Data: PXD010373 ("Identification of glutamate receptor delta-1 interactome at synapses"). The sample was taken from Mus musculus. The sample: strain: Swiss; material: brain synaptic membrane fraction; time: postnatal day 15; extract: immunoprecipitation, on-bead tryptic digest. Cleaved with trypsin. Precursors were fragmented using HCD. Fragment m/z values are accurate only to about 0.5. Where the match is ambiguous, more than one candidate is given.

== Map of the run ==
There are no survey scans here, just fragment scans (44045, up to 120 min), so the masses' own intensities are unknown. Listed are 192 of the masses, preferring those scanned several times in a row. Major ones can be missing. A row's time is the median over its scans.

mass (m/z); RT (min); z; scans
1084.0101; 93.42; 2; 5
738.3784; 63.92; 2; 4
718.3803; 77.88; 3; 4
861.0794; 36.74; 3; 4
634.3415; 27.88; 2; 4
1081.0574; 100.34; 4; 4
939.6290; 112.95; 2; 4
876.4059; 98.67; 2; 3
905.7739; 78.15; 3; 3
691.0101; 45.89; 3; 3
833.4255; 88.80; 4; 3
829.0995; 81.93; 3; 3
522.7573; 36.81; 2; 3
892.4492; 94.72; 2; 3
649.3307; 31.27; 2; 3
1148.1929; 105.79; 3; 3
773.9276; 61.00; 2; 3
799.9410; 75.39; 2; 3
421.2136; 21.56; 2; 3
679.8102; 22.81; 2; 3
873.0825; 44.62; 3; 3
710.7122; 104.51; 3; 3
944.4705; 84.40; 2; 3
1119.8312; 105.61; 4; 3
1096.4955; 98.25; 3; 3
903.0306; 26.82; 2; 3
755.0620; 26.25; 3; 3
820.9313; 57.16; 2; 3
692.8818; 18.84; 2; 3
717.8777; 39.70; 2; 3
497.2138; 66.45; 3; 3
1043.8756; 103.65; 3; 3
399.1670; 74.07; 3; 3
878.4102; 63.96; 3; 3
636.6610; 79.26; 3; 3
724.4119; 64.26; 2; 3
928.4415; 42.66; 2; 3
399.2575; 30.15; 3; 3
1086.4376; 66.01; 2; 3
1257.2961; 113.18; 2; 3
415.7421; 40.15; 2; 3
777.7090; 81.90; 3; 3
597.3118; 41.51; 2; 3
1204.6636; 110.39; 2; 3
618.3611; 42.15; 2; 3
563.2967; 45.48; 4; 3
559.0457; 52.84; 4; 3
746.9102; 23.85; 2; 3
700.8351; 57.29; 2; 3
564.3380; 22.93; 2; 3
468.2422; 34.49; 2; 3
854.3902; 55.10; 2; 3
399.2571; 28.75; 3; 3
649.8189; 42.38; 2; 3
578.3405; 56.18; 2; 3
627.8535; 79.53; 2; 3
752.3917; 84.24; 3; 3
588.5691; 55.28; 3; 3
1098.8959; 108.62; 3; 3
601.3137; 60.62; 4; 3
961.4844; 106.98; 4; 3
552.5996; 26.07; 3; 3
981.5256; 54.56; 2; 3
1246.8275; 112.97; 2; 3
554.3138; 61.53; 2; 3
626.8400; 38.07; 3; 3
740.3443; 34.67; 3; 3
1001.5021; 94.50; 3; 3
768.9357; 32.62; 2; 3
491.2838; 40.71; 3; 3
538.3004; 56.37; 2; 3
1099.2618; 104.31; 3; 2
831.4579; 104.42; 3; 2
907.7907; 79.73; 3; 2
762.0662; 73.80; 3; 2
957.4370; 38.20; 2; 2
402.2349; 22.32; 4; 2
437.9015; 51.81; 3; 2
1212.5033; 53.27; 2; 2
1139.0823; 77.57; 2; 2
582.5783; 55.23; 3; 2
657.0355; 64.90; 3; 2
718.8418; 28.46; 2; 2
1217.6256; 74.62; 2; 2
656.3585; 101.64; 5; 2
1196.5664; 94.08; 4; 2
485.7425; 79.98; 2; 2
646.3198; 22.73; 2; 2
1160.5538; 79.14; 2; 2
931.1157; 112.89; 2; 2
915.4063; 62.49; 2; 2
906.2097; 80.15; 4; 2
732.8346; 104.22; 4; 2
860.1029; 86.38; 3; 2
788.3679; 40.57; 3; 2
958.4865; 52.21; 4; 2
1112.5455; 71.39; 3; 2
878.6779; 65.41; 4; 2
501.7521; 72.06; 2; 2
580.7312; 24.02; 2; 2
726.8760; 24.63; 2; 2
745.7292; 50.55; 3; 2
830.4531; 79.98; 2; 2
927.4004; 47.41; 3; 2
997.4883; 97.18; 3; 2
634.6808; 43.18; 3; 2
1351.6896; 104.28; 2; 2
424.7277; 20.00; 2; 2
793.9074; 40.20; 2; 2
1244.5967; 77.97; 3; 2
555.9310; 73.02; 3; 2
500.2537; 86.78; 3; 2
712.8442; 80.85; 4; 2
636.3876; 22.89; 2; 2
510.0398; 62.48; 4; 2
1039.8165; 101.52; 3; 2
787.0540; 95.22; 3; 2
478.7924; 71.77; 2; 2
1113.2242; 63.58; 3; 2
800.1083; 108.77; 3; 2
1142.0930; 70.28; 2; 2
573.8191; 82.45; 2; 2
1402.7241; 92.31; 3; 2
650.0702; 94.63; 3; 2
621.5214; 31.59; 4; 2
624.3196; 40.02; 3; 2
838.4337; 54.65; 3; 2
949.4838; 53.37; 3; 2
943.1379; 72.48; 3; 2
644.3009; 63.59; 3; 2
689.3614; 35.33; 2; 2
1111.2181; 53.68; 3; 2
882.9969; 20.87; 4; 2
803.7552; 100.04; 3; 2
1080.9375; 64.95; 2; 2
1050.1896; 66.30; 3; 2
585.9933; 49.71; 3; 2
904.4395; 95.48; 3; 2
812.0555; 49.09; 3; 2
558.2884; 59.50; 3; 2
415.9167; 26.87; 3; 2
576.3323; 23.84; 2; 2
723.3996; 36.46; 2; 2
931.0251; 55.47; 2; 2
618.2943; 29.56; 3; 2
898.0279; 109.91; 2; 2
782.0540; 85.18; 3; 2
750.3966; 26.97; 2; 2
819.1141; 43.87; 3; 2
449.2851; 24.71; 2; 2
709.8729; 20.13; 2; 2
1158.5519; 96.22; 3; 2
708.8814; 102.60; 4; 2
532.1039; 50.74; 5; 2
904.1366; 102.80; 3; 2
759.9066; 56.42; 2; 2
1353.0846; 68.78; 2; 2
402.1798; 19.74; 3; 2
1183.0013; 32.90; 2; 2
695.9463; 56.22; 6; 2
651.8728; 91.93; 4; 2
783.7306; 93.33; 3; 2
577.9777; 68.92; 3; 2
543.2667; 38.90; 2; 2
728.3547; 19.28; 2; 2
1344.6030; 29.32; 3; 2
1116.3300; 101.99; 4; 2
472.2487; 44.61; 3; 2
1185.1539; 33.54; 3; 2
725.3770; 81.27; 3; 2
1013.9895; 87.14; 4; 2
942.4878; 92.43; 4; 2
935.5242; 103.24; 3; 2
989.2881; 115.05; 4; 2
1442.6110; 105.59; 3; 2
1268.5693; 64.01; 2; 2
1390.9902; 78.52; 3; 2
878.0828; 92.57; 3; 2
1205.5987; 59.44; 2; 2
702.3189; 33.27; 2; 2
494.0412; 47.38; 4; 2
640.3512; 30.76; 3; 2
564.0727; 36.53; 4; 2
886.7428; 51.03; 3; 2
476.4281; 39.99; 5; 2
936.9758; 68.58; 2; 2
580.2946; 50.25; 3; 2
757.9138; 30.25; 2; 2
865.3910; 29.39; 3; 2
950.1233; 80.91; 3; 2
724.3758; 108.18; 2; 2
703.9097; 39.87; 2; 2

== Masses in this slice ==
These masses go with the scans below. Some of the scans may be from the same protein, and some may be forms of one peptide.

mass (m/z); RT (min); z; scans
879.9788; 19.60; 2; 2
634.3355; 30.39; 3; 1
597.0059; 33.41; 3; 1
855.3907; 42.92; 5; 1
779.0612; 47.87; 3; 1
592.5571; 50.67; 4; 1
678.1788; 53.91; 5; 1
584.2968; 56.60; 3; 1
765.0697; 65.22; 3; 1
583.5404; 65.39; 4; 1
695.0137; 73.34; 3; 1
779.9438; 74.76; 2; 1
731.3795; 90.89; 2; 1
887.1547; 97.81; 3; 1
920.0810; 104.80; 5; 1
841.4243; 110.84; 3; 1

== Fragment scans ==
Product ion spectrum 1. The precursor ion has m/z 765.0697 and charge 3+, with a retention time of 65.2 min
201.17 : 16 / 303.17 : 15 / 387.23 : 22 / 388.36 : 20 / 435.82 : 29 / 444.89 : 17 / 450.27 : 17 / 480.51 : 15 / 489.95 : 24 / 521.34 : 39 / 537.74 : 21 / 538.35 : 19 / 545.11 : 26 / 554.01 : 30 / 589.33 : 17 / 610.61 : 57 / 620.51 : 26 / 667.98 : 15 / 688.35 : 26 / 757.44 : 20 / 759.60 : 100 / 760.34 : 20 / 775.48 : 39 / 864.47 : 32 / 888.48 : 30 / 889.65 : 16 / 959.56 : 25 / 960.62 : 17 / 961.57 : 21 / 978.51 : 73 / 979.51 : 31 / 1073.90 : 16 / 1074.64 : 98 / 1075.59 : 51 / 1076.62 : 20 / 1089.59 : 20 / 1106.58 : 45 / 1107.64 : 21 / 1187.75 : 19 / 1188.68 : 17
Putative peptide: GRVFEVSLADLQNDEVAFRK, 99%
Identified fragments:
  978.51 y8
  610.61 y10++
  1106.58 y9
  775.48 b7
  521.34 y4
  864.47 y7
  979.51 y8 iso1
  554.01 y9++
  888.48 b8
  620.51 y5
  688.35 b6
  959.56 b9
  489.95 y8++
  961.57 y8-NH3
  1107.64 y9 iso1
  537.74 b10++
  1089.59 y9-NH3
  757.44 b7-H2O
  760.34 y13++
  1187.75 b11
  444.89 b8++
  1188.68 b11 iso1
  960.62 b9 iso1
  450.27 y3
  589.33 b5
  889.65 b8 iso1
  1073.90 b19++
  667.98 y11++
  480.51 b9++
  303.17 y2

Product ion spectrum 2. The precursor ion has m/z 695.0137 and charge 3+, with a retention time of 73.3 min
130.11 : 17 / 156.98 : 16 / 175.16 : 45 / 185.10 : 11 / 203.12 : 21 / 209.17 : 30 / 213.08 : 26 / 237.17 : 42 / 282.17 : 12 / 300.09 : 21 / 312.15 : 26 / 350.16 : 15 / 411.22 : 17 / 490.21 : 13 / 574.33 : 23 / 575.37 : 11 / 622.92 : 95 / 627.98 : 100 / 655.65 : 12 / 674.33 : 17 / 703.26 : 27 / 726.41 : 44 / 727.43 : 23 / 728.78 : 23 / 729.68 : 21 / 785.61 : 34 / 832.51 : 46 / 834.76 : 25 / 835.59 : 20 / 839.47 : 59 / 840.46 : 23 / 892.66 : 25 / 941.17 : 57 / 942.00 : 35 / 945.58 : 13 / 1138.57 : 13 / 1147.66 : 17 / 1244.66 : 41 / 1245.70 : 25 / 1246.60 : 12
Putative peptide: HVINFDLPSDIEEYVHR, 99%
Identified fragments:
  622.92 y10++
  839.47 b7
  832.51 y6
  175.16 y1
  726.41 b6
  237.17 b2
  1244.66 y10
  209.17 a2
  703.26 y5
  312.15 y2
  1245.70 y10 iso1
  574.33 y4
  727.43 b6 iso1
  840.46 b7 iso1
  411.22 y3
  1147.66 y9
  350.16 b3
  945.58 y7
  1138.57 b10
  575.37 y4 iso1

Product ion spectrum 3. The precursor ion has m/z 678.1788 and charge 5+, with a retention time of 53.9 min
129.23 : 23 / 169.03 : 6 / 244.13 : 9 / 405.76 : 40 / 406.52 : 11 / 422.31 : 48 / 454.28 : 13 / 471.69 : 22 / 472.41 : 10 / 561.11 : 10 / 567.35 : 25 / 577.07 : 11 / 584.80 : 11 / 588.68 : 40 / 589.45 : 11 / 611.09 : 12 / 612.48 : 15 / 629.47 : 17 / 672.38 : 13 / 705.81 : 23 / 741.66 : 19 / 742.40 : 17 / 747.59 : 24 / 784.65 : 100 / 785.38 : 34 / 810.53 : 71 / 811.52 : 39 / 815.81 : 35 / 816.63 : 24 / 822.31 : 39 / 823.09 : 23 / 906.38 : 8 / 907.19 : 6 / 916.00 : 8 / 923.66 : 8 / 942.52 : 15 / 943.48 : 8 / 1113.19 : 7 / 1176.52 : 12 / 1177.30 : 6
Putative peptide: KGYEEVHVPALKPKPFGSEEQLLPVEKLPK, 90%
Identified fragments:
  784.65 b21+++
  810.53 y7
  422.31 b7++
  405.76 y7++
  811.52 y7 iso1
  822.31 b22+++
  815.81 y22+++
  129.23 y1-H2O
  471.69 b8++
  942.52 b8
  612.48 b11++
  1176.52 b21++
  244.13 y2
  923.66 y8
  943.48 b8 iso1
  169.03 b2-NH3

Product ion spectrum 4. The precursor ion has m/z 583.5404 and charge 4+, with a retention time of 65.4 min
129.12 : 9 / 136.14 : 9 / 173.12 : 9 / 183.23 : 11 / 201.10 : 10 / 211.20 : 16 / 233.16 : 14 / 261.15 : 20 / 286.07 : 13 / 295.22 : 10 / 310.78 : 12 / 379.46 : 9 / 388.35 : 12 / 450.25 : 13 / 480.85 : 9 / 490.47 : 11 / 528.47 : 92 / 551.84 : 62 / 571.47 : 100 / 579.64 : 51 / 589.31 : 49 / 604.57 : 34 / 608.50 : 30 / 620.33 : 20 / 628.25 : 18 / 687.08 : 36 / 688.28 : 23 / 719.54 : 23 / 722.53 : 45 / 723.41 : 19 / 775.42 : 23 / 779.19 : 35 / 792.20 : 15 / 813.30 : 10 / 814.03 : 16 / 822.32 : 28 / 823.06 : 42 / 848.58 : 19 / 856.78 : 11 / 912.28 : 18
Putative peptide: GRVFEVSLADLQNDEVAFRK and a calcium ion in place of two protons (+37.947 Da), position not fixed by the fragments, 40%; or other, 60%
Identified fragments:
  589.31 b5
  722.53 y12++
  687.08 y11++
  779.19 y13++
  822.32 y14++
  775.42 b7
  620.33 y5
  261.15 y4++
  792.20 b14++
  450.25 y3
  388.35 b7++
  310.78 y5++
  856.78 b15++
  295.22 b5++ or b3-H2O
  129.12 y1-H2O

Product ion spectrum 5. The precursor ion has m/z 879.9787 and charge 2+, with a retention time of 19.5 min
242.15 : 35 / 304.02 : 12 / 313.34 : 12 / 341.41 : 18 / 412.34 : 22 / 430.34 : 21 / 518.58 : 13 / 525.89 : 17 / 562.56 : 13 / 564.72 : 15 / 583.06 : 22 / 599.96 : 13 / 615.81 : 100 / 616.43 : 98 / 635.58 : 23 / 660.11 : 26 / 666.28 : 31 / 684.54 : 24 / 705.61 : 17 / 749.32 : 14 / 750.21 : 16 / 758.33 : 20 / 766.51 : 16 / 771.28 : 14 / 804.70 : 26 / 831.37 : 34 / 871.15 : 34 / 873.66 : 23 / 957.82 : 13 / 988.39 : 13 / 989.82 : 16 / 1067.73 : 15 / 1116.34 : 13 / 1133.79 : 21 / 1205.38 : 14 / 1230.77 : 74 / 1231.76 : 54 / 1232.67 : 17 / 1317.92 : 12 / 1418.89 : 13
Putative peptide: AAVVTSPPPTTAPHKER, 99%
Identified fragments:
  615.81 y11++
  1230.77 y11
  1231.76 y11 iso1
  242.15 b3
  871.15 prec-H2O++
  666.28 y5
  1133.79 y10
  341.41 b4
  705.61 b8-H2O
  1418.89 y13
  304.02 y2
  1317.92 y12
  313.34 a4

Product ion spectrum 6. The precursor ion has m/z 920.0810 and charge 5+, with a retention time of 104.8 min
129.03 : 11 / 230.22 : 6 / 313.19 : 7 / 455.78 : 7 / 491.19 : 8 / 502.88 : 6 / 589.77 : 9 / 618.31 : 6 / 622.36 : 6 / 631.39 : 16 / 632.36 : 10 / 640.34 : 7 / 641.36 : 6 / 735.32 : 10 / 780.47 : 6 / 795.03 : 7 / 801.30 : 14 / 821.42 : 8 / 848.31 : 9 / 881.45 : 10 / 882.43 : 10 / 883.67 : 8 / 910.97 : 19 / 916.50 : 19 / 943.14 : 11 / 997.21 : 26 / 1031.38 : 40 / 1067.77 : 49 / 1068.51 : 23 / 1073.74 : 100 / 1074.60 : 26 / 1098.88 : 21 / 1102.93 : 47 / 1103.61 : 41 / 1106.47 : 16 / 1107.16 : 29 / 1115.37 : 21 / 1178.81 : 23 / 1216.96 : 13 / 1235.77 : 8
Putative peptide: IASHYYITNDTVQTYNQLLKPTLSEIELFRVFSLSSEFK with an M+1 precursor, 85%; or other, 15%
Identified fragments:
  1073.74 y27+++
  1115.37 y19++
  1106.47 y28+++ or y19-H2O++
  129.03 y1-H2O
  943.14 b16++
  735.32 b6
  589.77 b10++
  848.31 b7
  1235.77 y21++
  795.03 y13++
  640.34 b11++

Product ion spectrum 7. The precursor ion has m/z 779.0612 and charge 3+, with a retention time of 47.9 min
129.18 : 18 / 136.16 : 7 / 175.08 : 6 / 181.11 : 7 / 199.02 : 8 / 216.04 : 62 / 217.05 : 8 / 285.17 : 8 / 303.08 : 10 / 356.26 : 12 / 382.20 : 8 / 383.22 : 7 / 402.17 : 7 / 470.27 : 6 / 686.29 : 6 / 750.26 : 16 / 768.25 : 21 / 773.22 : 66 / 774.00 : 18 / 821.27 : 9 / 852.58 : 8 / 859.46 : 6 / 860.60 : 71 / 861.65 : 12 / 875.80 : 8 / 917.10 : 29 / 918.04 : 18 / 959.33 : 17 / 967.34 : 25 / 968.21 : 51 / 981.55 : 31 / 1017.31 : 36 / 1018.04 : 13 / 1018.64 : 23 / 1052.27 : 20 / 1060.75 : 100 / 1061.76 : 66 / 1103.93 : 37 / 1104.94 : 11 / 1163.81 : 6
Putative peptide: SQSAEIWEKLNFGNKDQNVK, 90%
Identified fragments:
  1060.75 y18++
  860.60 y14++
  773.22 prec-H2O+++
  216.04 b2
  1017.31 y17++
  981.55 y16++
  917.10 y15++
  129.18 y1-H2O
  750.26 y19+++
  356.26 b4-H2O
  303.08 b3
  285.17 b3-H2O
  199.02 b2-NH3
  181.11 y3++
  470.27 y4-H2O
  1163.81 y10

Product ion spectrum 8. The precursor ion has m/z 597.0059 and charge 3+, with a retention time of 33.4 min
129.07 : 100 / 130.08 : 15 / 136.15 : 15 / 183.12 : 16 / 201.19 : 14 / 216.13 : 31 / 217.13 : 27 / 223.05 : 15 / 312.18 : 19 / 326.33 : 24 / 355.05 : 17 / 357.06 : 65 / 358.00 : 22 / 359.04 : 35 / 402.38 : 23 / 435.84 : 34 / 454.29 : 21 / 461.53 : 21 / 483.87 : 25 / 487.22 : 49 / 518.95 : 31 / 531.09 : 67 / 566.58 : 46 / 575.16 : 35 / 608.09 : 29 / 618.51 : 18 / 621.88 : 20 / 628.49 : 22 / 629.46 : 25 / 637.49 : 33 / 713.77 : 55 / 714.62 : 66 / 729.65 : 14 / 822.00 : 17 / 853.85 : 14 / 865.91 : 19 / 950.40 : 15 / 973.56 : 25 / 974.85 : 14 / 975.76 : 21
Putative peptide: FSKPDLKPFTPEVRK, 99%
Identified fragments:
  129.07 y1-H2O
  531.09 b9++
  713.77 y12++
  487.22 y8++
  575.16 b5
  518.95 y13+++
  608.09 y10++
  973.56 y8
  402.38 y3
  628.49 y5
  729.65 y6

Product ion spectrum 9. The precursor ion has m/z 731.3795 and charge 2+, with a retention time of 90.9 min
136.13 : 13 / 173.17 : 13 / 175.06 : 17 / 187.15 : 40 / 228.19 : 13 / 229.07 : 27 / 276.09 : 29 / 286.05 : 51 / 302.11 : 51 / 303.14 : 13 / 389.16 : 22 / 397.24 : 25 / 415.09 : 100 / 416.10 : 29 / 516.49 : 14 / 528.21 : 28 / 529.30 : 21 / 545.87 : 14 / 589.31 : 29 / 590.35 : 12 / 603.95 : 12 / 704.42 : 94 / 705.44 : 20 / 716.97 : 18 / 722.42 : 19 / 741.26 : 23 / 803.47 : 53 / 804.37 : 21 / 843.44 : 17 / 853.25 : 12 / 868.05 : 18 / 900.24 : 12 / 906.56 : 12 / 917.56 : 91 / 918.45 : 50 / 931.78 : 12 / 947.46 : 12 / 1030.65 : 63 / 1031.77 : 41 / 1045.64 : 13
Putative peptide: none found

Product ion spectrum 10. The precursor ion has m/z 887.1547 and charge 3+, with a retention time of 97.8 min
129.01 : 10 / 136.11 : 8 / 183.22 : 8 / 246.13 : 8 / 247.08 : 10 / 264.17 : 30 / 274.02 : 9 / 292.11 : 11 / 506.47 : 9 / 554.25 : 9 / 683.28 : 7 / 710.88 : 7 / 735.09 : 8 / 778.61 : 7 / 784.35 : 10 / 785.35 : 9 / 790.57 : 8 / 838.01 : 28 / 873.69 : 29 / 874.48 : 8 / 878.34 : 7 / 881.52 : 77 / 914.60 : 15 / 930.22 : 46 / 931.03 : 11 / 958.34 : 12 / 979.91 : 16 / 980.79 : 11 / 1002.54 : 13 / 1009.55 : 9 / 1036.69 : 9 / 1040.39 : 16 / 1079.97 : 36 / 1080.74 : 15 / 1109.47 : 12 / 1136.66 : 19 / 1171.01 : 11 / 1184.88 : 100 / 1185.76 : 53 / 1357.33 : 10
Putative peptide: QYPISLVLAPTRELAVQIYEEAR, 90%
Identified fragments:
  1184.88 y21++
  881.52 prec-H2O+++
  930.22 y16++
  1079.97 y19++
  264.17 a2
  873.69 y15++
  838.01 y14++
  979.91 y17++
  914.60 b8
  292.11 b2
  784.35 b7-NH3 or y21-H2O+++
  274.02 b2-H2O
  735.09 b13++
  790.57 y21+++
  246.13 y2
  136.11 Imm-Y

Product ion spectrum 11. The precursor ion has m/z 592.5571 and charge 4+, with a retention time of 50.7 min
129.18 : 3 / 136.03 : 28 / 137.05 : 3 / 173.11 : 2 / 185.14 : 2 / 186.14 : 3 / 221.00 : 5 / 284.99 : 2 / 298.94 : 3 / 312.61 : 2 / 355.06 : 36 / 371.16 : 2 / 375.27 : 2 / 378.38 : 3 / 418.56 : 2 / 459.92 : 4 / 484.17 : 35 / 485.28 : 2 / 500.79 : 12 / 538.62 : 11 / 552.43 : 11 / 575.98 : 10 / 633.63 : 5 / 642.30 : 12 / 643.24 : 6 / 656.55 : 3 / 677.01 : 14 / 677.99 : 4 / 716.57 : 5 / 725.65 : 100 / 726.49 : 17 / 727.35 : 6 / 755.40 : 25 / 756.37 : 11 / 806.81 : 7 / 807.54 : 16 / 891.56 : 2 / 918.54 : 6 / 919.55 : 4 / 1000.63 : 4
Putative peptide: ERPTSAIYPSDSFRQSLLGSR, 90%
Identified fragments:
  725.65 y13++
  355.06 a3
  484.17 b4 or y13+++
  136.03 Imm-Y
  755.40 b7
  677.01 y12++
  642.30 b6
  538.62 y14+++
  756.37 b7 iso1
  575.98 y10++
  806.81 y14++
  918.54 b8
  643.24 b6 iso1
  633.63 y11++
  919.55 b8 iso1
  459.92 b8++

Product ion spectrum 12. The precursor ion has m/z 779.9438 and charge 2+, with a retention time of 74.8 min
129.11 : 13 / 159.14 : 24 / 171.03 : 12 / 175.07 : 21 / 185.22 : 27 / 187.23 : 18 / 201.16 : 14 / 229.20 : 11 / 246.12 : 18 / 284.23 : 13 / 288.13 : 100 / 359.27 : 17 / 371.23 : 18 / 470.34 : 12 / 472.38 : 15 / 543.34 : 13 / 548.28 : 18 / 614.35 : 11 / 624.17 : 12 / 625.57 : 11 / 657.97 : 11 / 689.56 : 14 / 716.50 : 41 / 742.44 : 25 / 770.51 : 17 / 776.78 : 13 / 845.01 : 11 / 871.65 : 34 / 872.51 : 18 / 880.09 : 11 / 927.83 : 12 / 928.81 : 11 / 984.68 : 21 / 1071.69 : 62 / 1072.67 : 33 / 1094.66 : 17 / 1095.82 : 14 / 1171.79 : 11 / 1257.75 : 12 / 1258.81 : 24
Putative peptide: STLSVSLEQAAILAR, 99%
Identified fragments:
  1071.69 y10
  871.65 y8
  1072.67 y10 iso1
  742.44 y7
  984.68 y9
  175.07 y1
  246.12 y2
  371.23 b4-H2O
  872.51 y8 iso1
  359.27 y3
  472.38 y4
  543.34 y5
  284.23 b3-H2O
  1257.75 y12
  470.34 b5-H2O
  171.03 b2-H2O
  614.35 y6
  229.20 y2-NH3

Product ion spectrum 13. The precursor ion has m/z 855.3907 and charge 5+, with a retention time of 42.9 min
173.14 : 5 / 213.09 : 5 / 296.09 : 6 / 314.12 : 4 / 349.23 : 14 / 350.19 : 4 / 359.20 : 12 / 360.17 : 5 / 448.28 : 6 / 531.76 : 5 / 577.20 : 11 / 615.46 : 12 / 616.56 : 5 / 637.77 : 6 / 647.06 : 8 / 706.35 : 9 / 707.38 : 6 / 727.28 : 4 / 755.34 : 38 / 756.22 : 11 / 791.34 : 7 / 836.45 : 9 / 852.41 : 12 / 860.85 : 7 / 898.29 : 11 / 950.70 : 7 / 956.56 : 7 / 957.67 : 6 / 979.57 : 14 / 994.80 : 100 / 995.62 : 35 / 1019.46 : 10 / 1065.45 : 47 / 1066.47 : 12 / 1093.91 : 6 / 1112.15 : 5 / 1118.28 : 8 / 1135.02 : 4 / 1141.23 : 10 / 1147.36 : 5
Putative peptide: SLHRPFDDREAQELGSPEDRLQDSSDPDTGSEEEVSSR, 90%
Identified fragments:
  994.80 b26+++
  1065.45 b28+++
  349.23 y3
  979.57 y9
  898.29 y25+++ or b23+++
  577.20 y5
  1141.23 y31+++ or b31-H2O+++
  706.35 y6
  836.45 b7-NH3
  647.06 y12++
  448.28 y4
  173.14 a2
  350.19 y3 iso1

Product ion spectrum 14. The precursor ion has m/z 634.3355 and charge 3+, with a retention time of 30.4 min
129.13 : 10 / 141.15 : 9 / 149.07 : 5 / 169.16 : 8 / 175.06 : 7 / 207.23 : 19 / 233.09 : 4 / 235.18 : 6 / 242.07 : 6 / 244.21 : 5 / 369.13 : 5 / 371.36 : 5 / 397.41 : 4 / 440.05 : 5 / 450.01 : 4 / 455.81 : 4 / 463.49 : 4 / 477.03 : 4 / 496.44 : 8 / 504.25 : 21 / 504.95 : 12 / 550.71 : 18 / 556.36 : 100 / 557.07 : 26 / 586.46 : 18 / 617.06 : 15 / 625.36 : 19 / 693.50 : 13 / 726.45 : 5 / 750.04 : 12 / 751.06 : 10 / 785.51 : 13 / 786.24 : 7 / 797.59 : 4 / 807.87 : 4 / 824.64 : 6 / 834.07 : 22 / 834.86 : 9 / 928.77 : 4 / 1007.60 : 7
Putative peptide: FSPALDVASDNHFKKPK, 99%
Identified fragments:
  556.36 y15+++
  834.07 y15++
  207.23 a2
  586.46 y10++
  785.51 y14++
  693.50 y12++
  750.04 y13++
  129.13 y1-H2O
  235.18 b2
  244.21 y2
  450.01 y7++

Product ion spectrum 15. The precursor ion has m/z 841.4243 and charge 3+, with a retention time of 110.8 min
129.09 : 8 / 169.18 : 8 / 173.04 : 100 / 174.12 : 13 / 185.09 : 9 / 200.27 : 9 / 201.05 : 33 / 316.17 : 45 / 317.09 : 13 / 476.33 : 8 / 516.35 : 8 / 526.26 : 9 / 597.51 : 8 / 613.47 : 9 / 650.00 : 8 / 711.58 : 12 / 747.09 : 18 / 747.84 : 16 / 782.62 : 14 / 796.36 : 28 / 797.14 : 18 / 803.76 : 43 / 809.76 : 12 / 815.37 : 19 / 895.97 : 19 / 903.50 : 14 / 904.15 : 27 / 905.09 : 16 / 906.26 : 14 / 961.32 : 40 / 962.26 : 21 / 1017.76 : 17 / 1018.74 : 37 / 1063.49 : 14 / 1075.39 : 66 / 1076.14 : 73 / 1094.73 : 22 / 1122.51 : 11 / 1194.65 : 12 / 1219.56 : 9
Putative peptide: QAAAEKMVQAFMERNSELQALR with an M+1 precursor, 50%; or other, 50%
Identified fragments:
  961.32 b17++
  796.36 b14++
  747.84 y12++
  200.27 b2
  516.35 y13-H2O+++

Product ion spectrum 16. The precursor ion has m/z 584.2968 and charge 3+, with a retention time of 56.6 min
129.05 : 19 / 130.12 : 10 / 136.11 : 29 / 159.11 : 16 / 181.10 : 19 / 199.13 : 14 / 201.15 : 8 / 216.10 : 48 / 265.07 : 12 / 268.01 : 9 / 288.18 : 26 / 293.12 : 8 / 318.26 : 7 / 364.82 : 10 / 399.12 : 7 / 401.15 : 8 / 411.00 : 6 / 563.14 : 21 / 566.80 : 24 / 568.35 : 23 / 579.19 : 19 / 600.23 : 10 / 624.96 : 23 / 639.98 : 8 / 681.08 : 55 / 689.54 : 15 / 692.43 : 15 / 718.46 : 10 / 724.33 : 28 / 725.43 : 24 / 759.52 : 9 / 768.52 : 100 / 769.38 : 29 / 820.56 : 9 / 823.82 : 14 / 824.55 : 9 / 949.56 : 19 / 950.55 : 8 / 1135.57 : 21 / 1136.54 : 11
Compared with scan 7, this peptide measures about 584.29 Da lighter. Recurring here: that scan's b2. Moved by the same mass, divided by the ion's charge: scan 7's y10 to 579.19 (y5 here), y14++ to 568.35 (y9++ here), y15++ to 624.96 (y10++ here), y16++ to 689.54 (y11++ here), y18++ to 768.52 (y13++ here).
Putative peptide: SQSAEIWEKLNFGNK, 99%
Identified fragments:
  768.52 y13++
  216.10 b2
  624.96 y10++
  568.35 y9++
  1135.57 y9
  949.56 y8
  129.05 y1-H2O
  579.19 y5
  159.11 Imm-W
  692.43 y6
  689.54 y11++
  199.13 b2-NH3
  1136.54 y9 iso1
  820.56 y7
  759.52 y13-H2O++
  950.55 y8 iso1
  318.26 y3

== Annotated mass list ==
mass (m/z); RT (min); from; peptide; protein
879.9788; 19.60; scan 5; AAVVTSPPPTTAPHKER; Add1
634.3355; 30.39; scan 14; FSPALDVASDNHFKKPK; Eloa
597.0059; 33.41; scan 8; FSKPDLKPFTPEVRK; Map1a
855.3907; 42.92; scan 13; SLHRPFDDREAQELGSPEDRLQDSSDPDTGSEEEVSSR; Arhgef2
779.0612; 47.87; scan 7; SQSAEIWEKLNFGNKDQNVK; Rsrc2
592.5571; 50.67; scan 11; ERPTSAIYPSDSFRQSLLGSR; Arhgef2
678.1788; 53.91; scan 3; KGYEEVHVPALKPKPFGSEEQLLPVEKLPK; Snrnp200
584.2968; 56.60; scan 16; SQSAEIWEKLNFGNK; Rsrc2
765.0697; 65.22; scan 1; GRVFEVSLADLQNDEVAFRK; Rps3a
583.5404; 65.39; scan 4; GRVFEVSLADLQNDEVAFRK, carrying a calcium ion in place of two protons (+37.947 Da) at an undetermined site (only a guess); Rps3a, if the peptide is right
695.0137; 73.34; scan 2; HVINFDLPSDIEEYVHR; Ddx3x (or a close relative)
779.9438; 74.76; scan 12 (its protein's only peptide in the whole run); STLSVSLEQAAILAR; Prex1 (rests on one peptide)
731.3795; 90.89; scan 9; unlabelled; -
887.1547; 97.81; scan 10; QYPISLVLAPTRELAVQIYEEAR; Ddx3x (or a close relative)
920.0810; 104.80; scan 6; IASHYYITNDTVQTYNQLLKPTLSEIELFRVFSLSSEFK with an M+1 precursor; Snrnp200
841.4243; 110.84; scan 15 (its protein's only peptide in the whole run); QAAAEKMVQAFMERNSELQALR with an M+1 precursor (uncertain); Pde4dip, if the peptide is right (rests on one peptide)

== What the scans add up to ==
- Scans 2 and 10: 2 peptides of ATP-dependent RNA helicase DDX3X (Ddx3x, Q62167). These scans cover residues 265-287 and 512-528 of its 662 residues. Each could also come from a close relative.
- Scans 3 and 6: 2 peptides of U5 small nuclear ribonucleoprotein 200 kDa helicase (Snrnp200, Q6P4T2). These scans cover residues 440-469 and 987-1025 of its 2136 residues.
- Scans 7 and 16: 2 peptides of Arginine/serine-rich coiled-coil protein 2 (Rsrc2, A2RTL5). These scans cover residues 290-309 of its 376 residues.
- Scans 11 and 13: 2 peptides of Rho guanine nucleotide exchange factor 2 (Arhgef2, Q60875). These scans cover residues 118-138 and 916-953 of its 985 residues.